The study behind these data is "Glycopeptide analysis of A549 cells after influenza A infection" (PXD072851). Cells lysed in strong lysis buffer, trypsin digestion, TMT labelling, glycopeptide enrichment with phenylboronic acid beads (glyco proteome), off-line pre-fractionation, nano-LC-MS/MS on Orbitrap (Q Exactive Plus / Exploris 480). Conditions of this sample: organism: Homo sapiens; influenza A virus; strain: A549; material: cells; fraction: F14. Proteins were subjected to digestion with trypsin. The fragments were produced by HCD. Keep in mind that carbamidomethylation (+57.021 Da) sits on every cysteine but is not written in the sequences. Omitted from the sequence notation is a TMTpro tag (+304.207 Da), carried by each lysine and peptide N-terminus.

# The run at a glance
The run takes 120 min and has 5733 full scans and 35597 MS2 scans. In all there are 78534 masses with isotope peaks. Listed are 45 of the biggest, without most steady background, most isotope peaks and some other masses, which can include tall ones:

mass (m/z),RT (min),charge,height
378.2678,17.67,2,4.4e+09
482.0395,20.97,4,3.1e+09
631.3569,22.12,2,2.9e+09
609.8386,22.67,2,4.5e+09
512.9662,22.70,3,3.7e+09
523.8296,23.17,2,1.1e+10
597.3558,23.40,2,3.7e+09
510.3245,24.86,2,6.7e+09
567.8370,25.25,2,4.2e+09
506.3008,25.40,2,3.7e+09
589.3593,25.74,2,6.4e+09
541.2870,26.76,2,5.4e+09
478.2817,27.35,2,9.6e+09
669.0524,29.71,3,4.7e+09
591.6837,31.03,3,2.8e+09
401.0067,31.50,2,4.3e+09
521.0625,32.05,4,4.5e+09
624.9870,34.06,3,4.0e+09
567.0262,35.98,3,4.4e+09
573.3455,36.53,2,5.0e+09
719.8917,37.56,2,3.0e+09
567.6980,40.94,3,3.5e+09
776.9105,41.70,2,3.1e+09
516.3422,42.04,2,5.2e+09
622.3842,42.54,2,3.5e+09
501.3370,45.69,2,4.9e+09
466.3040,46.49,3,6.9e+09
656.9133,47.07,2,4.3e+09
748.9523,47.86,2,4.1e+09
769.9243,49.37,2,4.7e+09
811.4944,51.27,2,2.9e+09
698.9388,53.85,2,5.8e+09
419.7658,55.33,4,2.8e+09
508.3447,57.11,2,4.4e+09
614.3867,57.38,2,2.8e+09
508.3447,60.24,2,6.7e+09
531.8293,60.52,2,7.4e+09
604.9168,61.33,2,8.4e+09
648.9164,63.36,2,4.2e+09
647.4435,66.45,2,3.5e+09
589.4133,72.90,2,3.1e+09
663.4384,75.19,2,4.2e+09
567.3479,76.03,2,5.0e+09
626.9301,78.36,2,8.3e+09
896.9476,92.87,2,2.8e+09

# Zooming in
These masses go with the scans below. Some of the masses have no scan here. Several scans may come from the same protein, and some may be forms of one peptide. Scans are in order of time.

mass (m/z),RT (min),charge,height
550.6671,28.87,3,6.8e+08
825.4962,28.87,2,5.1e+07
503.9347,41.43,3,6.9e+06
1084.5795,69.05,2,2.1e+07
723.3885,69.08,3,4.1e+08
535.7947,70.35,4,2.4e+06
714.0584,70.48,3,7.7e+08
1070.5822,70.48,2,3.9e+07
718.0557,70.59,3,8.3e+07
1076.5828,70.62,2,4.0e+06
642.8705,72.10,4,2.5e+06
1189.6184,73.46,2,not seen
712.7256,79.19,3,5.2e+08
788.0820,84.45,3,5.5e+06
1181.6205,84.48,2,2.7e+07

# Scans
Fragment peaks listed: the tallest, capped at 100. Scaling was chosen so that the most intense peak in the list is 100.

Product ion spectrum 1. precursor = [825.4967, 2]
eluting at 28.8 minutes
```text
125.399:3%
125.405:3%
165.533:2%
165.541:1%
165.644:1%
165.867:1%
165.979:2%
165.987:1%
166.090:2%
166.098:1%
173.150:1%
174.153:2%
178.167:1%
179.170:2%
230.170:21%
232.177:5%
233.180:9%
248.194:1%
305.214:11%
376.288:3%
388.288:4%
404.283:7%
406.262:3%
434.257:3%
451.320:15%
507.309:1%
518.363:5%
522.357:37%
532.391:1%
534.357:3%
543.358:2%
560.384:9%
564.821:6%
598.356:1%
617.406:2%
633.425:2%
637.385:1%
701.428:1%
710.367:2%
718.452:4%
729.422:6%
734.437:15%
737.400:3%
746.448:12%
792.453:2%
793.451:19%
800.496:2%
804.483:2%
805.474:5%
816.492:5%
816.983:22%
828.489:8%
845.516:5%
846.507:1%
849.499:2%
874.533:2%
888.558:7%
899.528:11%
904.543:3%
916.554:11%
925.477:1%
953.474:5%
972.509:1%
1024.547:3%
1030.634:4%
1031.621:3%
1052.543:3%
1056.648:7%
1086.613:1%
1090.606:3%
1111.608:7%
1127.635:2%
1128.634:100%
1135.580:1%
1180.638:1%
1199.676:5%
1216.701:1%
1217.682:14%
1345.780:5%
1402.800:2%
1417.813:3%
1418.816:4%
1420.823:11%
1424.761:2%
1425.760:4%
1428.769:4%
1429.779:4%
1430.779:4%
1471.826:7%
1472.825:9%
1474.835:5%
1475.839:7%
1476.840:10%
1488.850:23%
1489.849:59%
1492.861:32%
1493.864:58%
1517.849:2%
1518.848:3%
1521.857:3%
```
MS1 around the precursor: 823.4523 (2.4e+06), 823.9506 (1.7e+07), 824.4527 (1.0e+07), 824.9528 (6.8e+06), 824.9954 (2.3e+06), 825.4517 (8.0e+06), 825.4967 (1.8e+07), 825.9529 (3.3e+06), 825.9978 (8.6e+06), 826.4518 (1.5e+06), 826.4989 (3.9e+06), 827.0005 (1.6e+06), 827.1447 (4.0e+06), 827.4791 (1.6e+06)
Rank 1: VRGEVAPDAK (confident, 99%)
Source protein: Galectin-1 (LGALS1, P09382)
Ion assignments: tag ion (305.214), a1 (376.288), b1 (404.283), y1 (451.320), b7^2 (507.309), y2 (522.357), a2 (532.391), b2-NH3 (543.358), b2 (560.384), b8^2 (564.821), b3 (617.406), y3 (637.385), a4 (718.452), b4-NH3 (729.422), y4 (734.437), b4 (746.448), y5 (805.474), precursor-H2O^2 (816.492), precursor-NH3^2 (816.983), b5-NH3 (828.489), b5 (845.516), a6 (888.558), b6-NH3 (899.528), y6 (904.543), b6 (916.554), y8 (1090.606), b8-NH3 (1111.608), b8 (1128.634), b9 (1199.676)

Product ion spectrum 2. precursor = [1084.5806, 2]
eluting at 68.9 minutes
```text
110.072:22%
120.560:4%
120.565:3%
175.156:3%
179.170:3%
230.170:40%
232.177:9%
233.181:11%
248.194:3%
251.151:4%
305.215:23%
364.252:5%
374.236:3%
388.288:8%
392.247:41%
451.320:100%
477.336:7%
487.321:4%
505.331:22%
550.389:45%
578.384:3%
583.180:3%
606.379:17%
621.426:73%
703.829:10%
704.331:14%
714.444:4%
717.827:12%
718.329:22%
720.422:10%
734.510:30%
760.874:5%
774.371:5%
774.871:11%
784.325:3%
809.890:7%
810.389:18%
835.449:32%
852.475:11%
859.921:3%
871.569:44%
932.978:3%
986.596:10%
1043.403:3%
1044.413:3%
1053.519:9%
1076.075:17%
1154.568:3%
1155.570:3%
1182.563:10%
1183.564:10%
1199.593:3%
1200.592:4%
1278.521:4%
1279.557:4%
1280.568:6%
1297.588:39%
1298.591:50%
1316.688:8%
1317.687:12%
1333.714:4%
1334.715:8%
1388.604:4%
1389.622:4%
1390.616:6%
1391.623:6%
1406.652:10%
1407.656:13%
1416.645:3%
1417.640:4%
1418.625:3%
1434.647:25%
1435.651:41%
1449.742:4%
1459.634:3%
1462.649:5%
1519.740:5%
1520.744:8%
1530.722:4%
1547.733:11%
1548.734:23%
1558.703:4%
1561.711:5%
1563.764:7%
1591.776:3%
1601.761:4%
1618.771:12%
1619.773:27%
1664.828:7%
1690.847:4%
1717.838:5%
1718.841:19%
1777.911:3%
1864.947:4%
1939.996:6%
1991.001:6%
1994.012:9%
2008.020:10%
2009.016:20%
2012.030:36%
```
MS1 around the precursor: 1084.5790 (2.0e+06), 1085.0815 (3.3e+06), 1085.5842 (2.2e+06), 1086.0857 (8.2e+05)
Rank 1: SLTNDW[Dioxidation]EDHLAVK (probable, 90%)
Source protein: Heat shock protein HSP 90-beta (HSP90AB1, P08238) (or a close relative)
Ion assignments: imm H (110.072), internal HL (251.151), tag ion (305.215), a1 (364.252), b1 (392.247), y1 (451.320), a2 (477.336), b2-H2O (487.321), b2 (505.331), y2 (550.389), a3 (578.384), b3 (606.379), y3 (621.426), b9^2 (717.827), b4 (720.422), y4 (734.510), b10^2 (774.371), b11^2 (809.890), b5 (835.449), y5 (871.569), y6 (986.596), b6 (1053.519), precursor-NH3^2 (1076.075), a7 (1154.568), a7 M+1 (1155.570), b7 (1182.563), b7 M+1 (1183.564), b8-NH3 (1280.568), b8 (1297.588), b8 M+1 (1298.591), y8-NH3 (1316.688), y8 (1333.714), a9 (1406.652), a9 M+1 (1407.656), b9-H2O (1416.645), b9-H2O M+1 (1417.640), b9 (1434.647), b9 M+1 (1435.651), a10 (1519.740), a10 M+1 (1520.744), b10 (1547.733), b11 (1618.771), b12 (1717.838)

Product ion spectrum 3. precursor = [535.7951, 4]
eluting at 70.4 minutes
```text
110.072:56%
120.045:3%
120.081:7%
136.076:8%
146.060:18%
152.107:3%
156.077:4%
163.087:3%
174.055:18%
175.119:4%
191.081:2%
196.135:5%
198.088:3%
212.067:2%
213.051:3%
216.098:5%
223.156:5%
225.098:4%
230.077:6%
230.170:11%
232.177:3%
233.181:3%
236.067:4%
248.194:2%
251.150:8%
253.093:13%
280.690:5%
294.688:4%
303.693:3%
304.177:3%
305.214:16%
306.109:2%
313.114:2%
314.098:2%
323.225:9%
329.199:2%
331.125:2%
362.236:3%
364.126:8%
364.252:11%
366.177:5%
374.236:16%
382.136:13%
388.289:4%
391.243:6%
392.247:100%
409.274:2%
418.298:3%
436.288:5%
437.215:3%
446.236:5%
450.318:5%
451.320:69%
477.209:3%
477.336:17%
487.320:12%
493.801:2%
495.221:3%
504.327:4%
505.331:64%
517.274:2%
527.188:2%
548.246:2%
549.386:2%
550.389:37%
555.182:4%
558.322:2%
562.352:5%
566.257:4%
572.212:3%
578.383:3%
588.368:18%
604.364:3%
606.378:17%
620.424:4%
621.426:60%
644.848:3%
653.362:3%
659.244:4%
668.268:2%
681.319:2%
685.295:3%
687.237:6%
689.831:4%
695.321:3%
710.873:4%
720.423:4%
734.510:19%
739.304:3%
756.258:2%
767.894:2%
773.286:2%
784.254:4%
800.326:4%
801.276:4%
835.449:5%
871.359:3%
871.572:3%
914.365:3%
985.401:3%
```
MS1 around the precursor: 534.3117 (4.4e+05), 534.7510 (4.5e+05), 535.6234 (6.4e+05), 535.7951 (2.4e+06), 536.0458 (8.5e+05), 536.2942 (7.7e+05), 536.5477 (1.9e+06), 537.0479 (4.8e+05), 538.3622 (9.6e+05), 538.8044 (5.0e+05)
Relative to scan 2, this peptide measures about 28.00 Da lighter. Shared peaks include scan 2's b3, b4, b5, y1, y2, y3, y4 and y5.
Rank 1: SLTNDW[Trp->Kynurenin]EDHLAVK (probable, 90%)
Source protein: Heat shock protein HSP 90-beta (HSP90AB1, P08238) (or a close relative)
Ion assignments: imm H (110.072), internal TN-H2O (198.088), internal TN (216.098), internal HL-CO (223.156), internal DH-CO (225.098), internal ND (230.077), internal HL (251.150), internal DH (253.093), tag ion (305.214), internal DW[Trp->Kynurenin] (306.109), internal TND-H2O (313.114), internal TND (331.125), internal EDH-H2O (364.126), a1 (364.252), internal DHL (366.177), internal EDH (382.136), b1 (392.247), y5^2 (436.288), internal DHLA (437.215), y1 (451.320), a2 (477.336), b2-H2O (487.320), y6^2 (493.801), internal EDHL (495.221), b2 (505.331), y2 (550.389), y7^2 (558.322), internal W[Trp->Kynurenin]EDH (572.212), a3 (578.383), b3-H2O (588.368), b3 (606.378), y3 (621.426), y8-NH3^2 (644.848), y8^2 (653.362), b9-NH3^2 (695.321), y9^2 (710.873), b4 (720.423), y4 (734.510), y10^2 (767.894), b5 (835.449), y5 (871.572)

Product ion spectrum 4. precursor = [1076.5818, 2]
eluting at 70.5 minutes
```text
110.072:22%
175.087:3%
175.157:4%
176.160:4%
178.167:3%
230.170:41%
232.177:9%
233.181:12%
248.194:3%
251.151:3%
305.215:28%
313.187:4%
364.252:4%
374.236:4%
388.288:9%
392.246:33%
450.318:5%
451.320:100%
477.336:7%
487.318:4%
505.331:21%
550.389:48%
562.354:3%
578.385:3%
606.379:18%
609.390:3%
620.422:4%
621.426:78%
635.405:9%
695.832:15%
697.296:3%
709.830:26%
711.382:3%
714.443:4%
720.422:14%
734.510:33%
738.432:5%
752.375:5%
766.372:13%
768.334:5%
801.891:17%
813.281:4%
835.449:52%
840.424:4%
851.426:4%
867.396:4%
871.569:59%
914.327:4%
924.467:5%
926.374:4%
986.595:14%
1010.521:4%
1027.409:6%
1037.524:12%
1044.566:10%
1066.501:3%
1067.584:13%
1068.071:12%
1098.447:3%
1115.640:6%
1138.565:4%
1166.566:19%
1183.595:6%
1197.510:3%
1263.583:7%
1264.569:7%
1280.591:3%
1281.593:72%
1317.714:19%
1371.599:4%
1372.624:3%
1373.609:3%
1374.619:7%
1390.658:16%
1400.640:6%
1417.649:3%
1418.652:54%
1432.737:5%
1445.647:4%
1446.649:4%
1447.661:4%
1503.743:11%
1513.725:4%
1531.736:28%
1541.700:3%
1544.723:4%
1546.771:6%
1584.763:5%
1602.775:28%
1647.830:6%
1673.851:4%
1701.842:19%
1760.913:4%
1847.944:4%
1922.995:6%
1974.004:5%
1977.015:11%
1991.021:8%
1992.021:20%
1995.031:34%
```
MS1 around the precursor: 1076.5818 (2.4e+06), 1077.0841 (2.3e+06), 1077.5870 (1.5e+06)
Compared with scan 3, the neutral mass is about 12.00 Da heavier. The peaks in common include scan 3's b3, b4, b5, y1, y2, y3, y4 and y5.
Rank 1: SLTNDW[Oxidation]EDHLAVK (probable, 90%)
Source protein: Heat shock protein HSP 90-beta (HSP90AB1, P08238) (or a close relative)
Ion assignments: imm H (110.072), internal HL (251.151), tag ion (305.215), a1 (364.252), b1 (392.246), y1 (451.320), a2 (477.336), b2-H2O (487.318), b2 (505.331), y2 (550.389), a3 (578.385), b3 (606.379), y3 (621.426), b9^2 (709.830), b4 (720.422), y4 (734.510), b10^2 (766.372), b11^2 (801.891), b5 (835.449), b12^2 (851.426), y5 (871.569), y6 (986.595), b6 (1037.524), precursor-H2O^2 (1067.584), precursor-NH3^2 (1068.071), y7 (1115.640), a7 (1138.565), b7 (1166.566), b8-H2O (1263.583), b8-NH3 (1264.569), b8 (1281.593), y8 (1317.714), a9 (1390.658), b9-H2O (1400.640), b9 (1418.652), y9 (1432.737), a10 (1503.743), b10-H2O (1513.725), b10 (1531.736), y10 (1546.771), b11-H2O (1584.763), b11 (1602.775), y11 (1647.830), a12 (1673.851), b12 (1701.842), y12 (1760.913)

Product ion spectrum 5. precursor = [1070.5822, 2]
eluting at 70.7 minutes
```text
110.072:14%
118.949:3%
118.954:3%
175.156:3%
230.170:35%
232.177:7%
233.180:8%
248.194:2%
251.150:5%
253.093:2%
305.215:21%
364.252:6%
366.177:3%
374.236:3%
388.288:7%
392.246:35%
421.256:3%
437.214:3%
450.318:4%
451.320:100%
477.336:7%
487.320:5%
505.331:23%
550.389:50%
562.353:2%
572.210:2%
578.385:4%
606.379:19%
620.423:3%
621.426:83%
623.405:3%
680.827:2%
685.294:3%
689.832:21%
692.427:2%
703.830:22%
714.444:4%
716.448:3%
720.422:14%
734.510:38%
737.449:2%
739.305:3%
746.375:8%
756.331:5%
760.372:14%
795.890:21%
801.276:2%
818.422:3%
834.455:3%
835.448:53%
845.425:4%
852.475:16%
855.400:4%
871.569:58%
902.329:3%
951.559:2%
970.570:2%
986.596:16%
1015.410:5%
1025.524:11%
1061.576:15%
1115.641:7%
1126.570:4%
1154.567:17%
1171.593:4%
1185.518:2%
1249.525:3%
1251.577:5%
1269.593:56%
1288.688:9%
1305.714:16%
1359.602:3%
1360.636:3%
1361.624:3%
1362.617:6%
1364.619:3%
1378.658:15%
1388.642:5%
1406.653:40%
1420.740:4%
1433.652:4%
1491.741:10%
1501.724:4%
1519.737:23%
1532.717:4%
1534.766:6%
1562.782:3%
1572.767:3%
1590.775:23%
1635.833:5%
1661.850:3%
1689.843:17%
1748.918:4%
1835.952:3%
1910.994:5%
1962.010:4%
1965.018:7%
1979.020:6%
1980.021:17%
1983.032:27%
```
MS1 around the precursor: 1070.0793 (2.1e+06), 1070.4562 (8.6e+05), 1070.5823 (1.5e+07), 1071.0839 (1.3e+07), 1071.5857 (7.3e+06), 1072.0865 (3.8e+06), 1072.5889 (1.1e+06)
The same neutral mass as scan 3, in a different charge state and at about the same time. Shared peaks include scan 3's b3, b4, b5, y1, y2, y3, y4 and y5.
Rank 1: SLTNDW[Trp->Kynurenin]EDHLAVK (probable, 90%)
Source protein: Heat shock protein HSP 90-beta (HSP90AB1, P08238) (or a close relative)
Ion assignments: imm H (110.072), internal HL (251.150), internal DH (253.093), tag ion (305.215), a1 (364.252), internal DHL (366.177), b1 (392.246), internal HLAV (421.256), internal DHLA (437.214), y1 (451.320), a2 (477.336), b2-H2O (487.320), b2 (505.331), y2 (550.389), internal W[Trp->Kynurenin]EDH (572.210), a3 (578.385), b3 (606.379), y3 (621.426), a4 (692.427), b9^2 (703.830), b4 (720.422), y4 (734.510), b10^2 (760.372), b11^2 (795.890), y11^2 (818.422), b5 (835.448), b12^2 (845.425), y5 (871.569), y6 (986.596), b6 (1025.524), precursor-H2O^2 (1061.576), y7 (1115.641), a7 (1126.570), b7 (1154.567), b8-H2O (1251.577), b8 (1269.593), y8-NH3 (1288.688), y8 (1305.714), a9 (1378.658), b9-H2O (1388.642), b9 (1406.653), y9 (1420.740), a10 (1491.741), b10-H2O (1501.724), b10 (1519.737), a11 (1562.782), b11-H2O (1572.767), b11 (1590.775), y11 (1635.833), a12 (1661.850), b12 (1689.843), y12 (1748.918)

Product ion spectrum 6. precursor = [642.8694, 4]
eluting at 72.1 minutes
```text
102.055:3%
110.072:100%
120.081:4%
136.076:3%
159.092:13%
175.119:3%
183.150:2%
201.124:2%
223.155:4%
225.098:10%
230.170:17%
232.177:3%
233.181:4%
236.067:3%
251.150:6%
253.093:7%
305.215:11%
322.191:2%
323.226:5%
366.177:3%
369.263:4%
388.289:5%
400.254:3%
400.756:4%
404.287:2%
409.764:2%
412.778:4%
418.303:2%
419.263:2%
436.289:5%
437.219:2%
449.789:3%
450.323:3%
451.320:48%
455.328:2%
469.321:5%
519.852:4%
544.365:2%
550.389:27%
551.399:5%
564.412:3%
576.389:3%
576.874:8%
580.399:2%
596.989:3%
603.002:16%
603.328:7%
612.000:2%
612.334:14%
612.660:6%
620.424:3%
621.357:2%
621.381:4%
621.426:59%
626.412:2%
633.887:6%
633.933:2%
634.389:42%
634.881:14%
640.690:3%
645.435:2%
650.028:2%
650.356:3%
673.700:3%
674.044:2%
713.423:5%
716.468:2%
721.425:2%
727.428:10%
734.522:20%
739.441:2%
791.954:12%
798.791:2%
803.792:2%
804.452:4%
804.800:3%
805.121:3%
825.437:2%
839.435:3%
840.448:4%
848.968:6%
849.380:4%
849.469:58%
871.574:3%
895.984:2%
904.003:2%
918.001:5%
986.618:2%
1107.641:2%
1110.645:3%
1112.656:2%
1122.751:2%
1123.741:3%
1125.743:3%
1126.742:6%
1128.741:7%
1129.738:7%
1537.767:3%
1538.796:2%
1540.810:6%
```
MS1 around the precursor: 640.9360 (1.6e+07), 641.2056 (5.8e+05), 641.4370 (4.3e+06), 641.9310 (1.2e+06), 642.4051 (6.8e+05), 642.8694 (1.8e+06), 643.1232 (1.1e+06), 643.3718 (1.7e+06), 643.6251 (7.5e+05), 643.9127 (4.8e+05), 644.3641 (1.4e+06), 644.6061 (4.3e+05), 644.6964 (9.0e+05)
Compared with scan 2, the neutral mass is about 400.30 Da heavier. The peaks in common include that scan's y1, y2, y3, y4, y5 and y6.
Rank 1: KSLTNDWEDHLAVK (confident, 99%)
Source protein: Heat shock protein HSP 90-beta (HSP90AB1, P08238) (or a close relative)
Ion assignments: imm E (102.055), imm H (110.072), imm W (159.092), internal SL (201.124), internal HLA (322.191), b1^2 (369.263), b2^2 (412.778), y5^2 (436.289), internal DHLA (437.219), y1 (451.320), b3^2 (469.321), b4^2 (519.852), y2 (550.389), b5^2 (576.874), b10^3 (612.334), y3 (621.426), b6^2 (634.389), b11^3 (650.028), b12^3 (673.700), b7^2 (727.428), y4 (734.522), b8^2 (791.954), b9-H2O^2 (840.448), b9^2 (849.469), y5 (871.574), b10^2 (918.001), y6 (986.618)

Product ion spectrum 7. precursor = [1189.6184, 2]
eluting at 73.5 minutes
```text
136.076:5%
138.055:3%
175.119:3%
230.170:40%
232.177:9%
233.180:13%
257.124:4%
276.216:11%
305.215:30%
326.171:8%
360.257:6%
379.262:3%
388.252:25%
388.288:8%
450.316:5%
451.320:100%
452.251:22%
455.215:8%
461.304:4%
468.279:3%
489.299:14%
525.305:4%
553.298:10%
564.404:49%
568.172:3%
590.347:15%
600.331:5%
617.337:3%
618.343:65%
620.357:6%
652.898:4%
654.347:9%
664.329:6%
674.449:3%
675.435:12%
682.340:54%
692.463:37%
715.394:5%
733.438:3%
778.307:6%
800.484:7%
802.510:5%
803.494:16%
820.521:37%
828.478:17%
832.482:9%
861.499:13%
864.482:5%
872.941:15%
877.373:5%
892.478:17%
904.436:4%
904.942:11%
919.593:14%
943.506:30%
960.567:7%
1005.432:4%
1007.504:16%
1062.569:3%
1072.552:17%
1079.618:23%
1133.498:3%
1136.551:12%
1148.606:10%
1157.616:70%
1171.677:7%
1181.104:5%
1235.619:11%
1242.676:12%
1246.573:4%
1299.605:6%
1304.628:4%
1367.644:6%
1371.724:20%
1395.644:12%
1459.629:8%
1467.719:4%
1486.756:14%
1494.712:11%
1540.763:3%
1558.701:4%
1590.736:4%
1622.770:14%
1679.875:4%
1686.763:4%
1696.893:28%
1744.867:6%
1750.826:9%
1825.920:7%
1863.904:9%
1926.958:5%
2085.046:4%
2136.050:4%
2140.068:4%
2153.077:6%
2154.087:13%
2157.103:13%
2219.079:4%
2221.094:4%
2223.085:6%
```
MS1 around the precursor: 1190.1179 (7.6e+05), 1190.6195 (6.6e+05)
Rank 1: M[Oxidation]TEPIDEYCVQQLK (confident, 99%)
Source protein: Heat shock protein HSP 90-beta (HSP90AB1, P08238) (or a close relative)
Ion assignments: imm Y (136.076), internal QQ (257.124), tag ion (305.215), internal PID (326.171), y1 (451.320), b1 (452.251), internal EPID (455.215), b2-CH4SO (489.299), a2 (525.305), b2 (553.298), y2 (564.404), internal DEYC (568.172), b3-CH4SO (618.343), a3 (654.347), b3-H2O (664.329), y3-H2O (674.449), y3-NH3 (675.435), b3 (682.340), y3 (692.463), b4-CH4SO (715.394), internal PIDEYC (778.307), y4-H2O (802.510), y4-NH3 (803.494), y4 (820.521), b5-CH4SO (828.478), a5 (864.482), b5 (892.478), y5 (919.593), b6-CH4SO (943.506), b6 (1007.504), b7-CH4SO (1072.552), y6 (1079.618), b7 (1136.551), precursor-CH4SO^2 (1157.616), precursor-NH3^2 (1181.104), b8-CH4SO (1235.619), y7 (1242.676), b8 (1299.605), y8 (1371.724), b9-CH4SO (1395.644), b9 (1459.629), y9 (1486.756), b10-CH4SO (1494.712), b10 (1558.701), b11-CH4SO (1622.770), y11-NH3 (1679.875), b11 (1686.763), y11 (1696.893), b12-CH4SO (1750.826), y12 (1825.920), b13-CH4SO (1863.904)

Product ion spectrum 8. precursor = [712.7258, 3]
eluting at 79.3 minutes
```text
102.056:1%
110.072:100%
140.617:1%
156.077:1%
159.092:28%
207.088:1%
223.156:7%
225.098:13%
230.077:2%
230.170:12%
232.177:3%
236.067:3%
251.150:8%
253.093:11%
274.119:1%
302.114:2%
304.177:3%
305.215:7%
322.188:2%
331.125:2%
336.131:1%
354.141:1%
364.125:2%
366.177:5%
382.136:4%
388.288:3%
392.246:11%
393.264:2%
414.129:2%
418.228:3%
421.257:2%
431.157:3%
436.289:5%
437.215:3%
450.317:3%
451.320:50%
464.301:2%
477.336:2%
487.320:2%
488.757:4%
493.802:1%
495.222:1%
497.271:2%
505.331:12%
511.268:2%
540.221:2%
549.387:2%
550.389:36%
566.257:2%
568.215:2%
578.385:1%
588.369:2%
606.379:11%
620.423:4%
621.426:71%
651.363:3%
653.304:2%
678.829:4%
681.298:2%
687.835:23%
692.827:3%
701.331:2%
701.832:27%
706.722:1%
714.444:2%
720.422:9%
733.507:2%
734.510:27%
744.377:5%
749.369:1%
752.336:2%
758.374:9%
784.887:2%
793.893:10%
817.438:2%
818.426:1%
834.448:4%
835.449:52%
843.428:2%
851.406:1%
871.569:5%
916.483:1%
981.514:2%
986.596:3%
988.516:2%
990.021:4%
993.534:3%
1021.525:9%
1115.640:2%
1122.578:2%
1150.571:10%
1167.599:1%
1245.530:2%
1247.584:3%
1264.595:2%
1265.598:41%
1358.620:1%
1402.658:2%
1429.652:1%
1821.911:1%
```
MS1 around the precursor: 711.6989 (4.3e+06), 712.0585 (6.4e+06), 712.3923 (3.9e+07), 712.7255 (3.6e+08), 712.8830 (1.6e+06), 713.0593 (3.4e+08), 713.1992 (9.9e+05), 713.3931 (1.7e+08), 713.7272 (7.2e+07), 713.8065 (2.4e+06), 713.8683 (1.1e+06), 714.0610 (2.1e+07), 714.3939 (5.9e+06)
Against scan 5, the neutral mass is about 3.99 Da lighter. The peaks in common include that scan's b5, y1, y2, y3, y4, y5, y6 and y7. Moved by the same mass, divided by the ion's charge: scan 5's b6 to 1021.525, b7 to 1150.571, b8 to 1265.598, b9 to 1402.658, b9^2 to 701.832.
Rank 1: SLTNDWEDHLAVK (confident, 99%)
Source protein: Heat shock protein HSP 90-beta (HSP90AB1, P08238) (or a close relative)
Ion assignments: imm E (102.056), imm H (110.072), imm W (159.092), internal HL-CO (223.156), internal DH-CO (225.098), internal ND (230.077), internal HL (251.150), internal DH (253.093), internal DW-CO (274.119), internal DW (302.114), tag ion (305.215), internal HLA (322.188), internal TND (331.125), internal EDH-H2O (364.125), internal DHL (366.177), internal EDH (382.136), b1 (392.246), internal HLAV (421.257), internal DWE (431.157), y5^2 (436.289), internal DHLA (437.215), y1 (451.320), a2 (477.336), b2-H2O (487.320), y6^2 (493.802), internal EDHL (495.222), b2 (505.331), y2 (550.389), internal WEDH (568.215), a3 (578.385), b3-H2O (588.369), b3 (606.379), y3 (621.426), y8^2 (651.363), b9-H2O^2 (692.827), b9^2 (701.832), precursor-H2O^3 (706.722), b4 (720.422), y4 (734.510), b10-H2O^2 (749.369), b10^2 (758.374), b11-H2O^2 (784.887), b11^2 (793.893), b5-H2O (817.438), b5-NH3 (818.426), b5 (835.449), b12^2 (843.428), y5 (871.569), y6 (986.596), a6 (993.534), b6 (1021.525), y7 (1115.640), a7 (1122.578), b7 (1150.571), b8-H2O (1247.584), b8 (1265.598), b9 (1402.658)

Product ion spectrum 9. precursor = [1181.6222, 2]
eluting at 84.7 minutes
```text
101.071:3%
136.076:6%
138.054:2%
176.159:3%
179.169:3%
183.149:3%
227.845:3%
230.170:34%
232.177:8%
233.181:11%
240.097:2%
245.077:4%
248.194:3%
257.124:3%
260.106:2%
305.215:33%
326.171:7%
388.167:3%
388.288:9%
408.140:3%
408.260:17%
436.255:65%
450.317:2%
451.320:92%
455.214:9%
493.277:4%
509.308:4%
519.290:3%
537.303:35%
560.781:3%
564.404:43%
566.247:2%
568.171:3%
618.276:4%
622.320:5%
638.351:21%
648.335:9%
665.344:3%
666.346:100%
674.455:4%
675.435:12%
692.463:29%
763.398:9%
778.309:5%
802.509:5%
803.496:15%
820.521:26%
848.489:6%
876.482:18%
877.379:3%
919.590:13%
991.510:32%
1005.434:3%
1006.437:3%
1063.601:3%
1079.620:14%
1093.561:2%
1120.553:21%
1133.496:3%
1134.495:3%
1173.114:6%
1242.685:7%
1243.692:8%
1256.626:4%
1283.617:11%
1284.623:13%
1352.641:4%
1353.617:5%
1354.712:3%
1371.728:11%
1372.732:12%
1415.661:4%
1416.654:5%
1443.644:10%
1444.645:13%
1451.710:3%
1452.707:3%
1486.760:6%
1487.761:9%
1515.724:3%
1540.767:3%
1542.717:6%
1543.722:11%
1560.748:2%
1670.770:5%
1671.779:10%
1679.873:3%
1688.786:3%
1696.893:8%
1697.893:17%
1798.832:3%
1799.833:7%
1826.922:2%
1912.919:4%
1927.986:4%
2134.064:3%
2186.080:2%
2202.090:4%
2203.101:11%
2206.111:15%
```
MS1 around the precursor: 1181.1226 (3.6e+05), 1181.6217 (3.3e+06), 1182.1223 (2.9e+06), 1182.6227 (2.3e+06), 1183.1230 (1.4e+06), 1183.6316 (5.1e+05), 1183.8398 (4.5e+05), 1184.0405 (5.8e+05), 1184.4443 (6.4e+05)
Compared with scan 7, this peptide measures about 15.99 Da lighter. Shared peaks include that scan's y3, y4, y5, y6, y7, y8, y9 and y11. Shifted by that mass: that scan's b1 to 436.255, b2 to 537.303, b3 to 666.346, b5 to 876.482, b6 to 991.510.
Rank 1: MTEPIDEYCVQQLK (confident, 99%)
Source protein: Heat shock protein HSP 90-beta (HSP90AB1, P08238) (or a close relative)
Ion assignments: imm Q (101.071), imm Y (136.076), internal DE (245.077), internal QQ (257.124), internal CV (260.106), tag ion (305.215), internal PID (326.171), internal CVQ (388.167), internal DEY (408.140), a1 (408.260), b1 (436.255), y1 (451.320), internal EPID (455.214), a2 (509.308), b2-H2O (519.290), b2 (537.303), y2 (564.404), internal DEYC (568.171), internal PIDEY (618.276), a3 (638.351), b3-H2O (648.335), b3 (666.346), y3-H2O (674.455), y3-NH3 (675.435), y3 (692.463), b4 (763.398), internal PIDEYC (778.309), y4-H2O (802.509), y4-NH3 (803.496), y4 (820.521), a5 (848.489), b5 (876.482), y5 (919.590), b6 (991.510), y6 (1079.620), b7 (1120.553), precursor-NH3^2 (1173.114), y7 (1242.685), y7 M+1 (1243.692), b8 (1283.617), b8 M+1 (1284.623), y8-NH3 (1354.712), y8 (1371.728), y8 M+1 (1372.732), a9 (1415.661), a9 M+1 (1416.654), b9 (1443.644), b9 M+1 (1444.645), y9 (1486.760), y9 M+1 (1487.761), b10 (1542.717), b10 M+1 (1543.722), b11 (1670.770), b11 M+1 (1671.779), y11-NH3 (1679.873), y11 (1696.893), b12 (1798.832)

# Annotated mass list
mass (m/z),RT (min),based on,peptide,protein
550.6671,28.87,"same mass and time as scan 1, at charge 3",VRGEVAPDAK,LGALS1
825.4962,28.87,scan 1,VRGEVAPDAK,LGALS1
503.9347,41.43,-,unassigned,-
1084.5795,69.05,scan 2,SLTNDW[Dioxidation]EDHLAVK,HSP90AB1 (or a close relative)
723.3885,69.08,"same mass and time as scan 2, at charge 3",SLTNDW[Dioxidation]EDHLAVK,HSP90AB1 (or a close relative)
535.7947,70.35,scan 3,SLTNDW[Trp->Kynurenin]EDHLAVK,HSP90AB1 (or a close relative)
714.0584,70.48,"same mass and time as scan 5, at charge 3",SLTNDW[Trp->Kynurenin]EDHLAVK,HSP90AB1 (or a close relative)
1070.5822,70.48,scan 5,SLTNDW[Trp->Kynurenin]EDHLAVK,HSP90AB1 (or a close relative)
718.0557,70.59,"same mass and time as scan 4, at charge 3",SLTNDW[Oxidation]EDHLAVK,HSP90AB1 (or a close relative)
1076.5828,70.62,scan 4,SLTNDW[Oxidation]EDHLAVK,HSP90AB1 (or a close relative)
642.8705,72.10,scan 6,KSLTNDWEDHLAVK,HSP90AB1 (or a close relative)
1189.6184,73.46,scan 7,M[Oxidation]TEPIDEYCVQQLK,HSP90AB1 (or a close relative)
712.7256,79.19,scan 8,SLTNDWEDHLAVK,HSP90AB1 (or a close relative)
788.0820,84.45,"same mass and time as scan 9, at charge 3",MTEPIDEYCVQQLK,HSP90AB1 (or a close relative)
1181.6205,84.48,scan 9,MTEPIDEYCVQQLK,HSP90AB1 (or a close relative)

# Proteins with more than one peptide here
- Scans 2, 3, 4, 5, 6, 7, 8 and 9: 3 peptides of Heat shock protein HSP 90-beta (HSP90AB1, P08238). These scans cover residues 306-319 and 513-526 of its 724 residues. Each could also come from a close relative.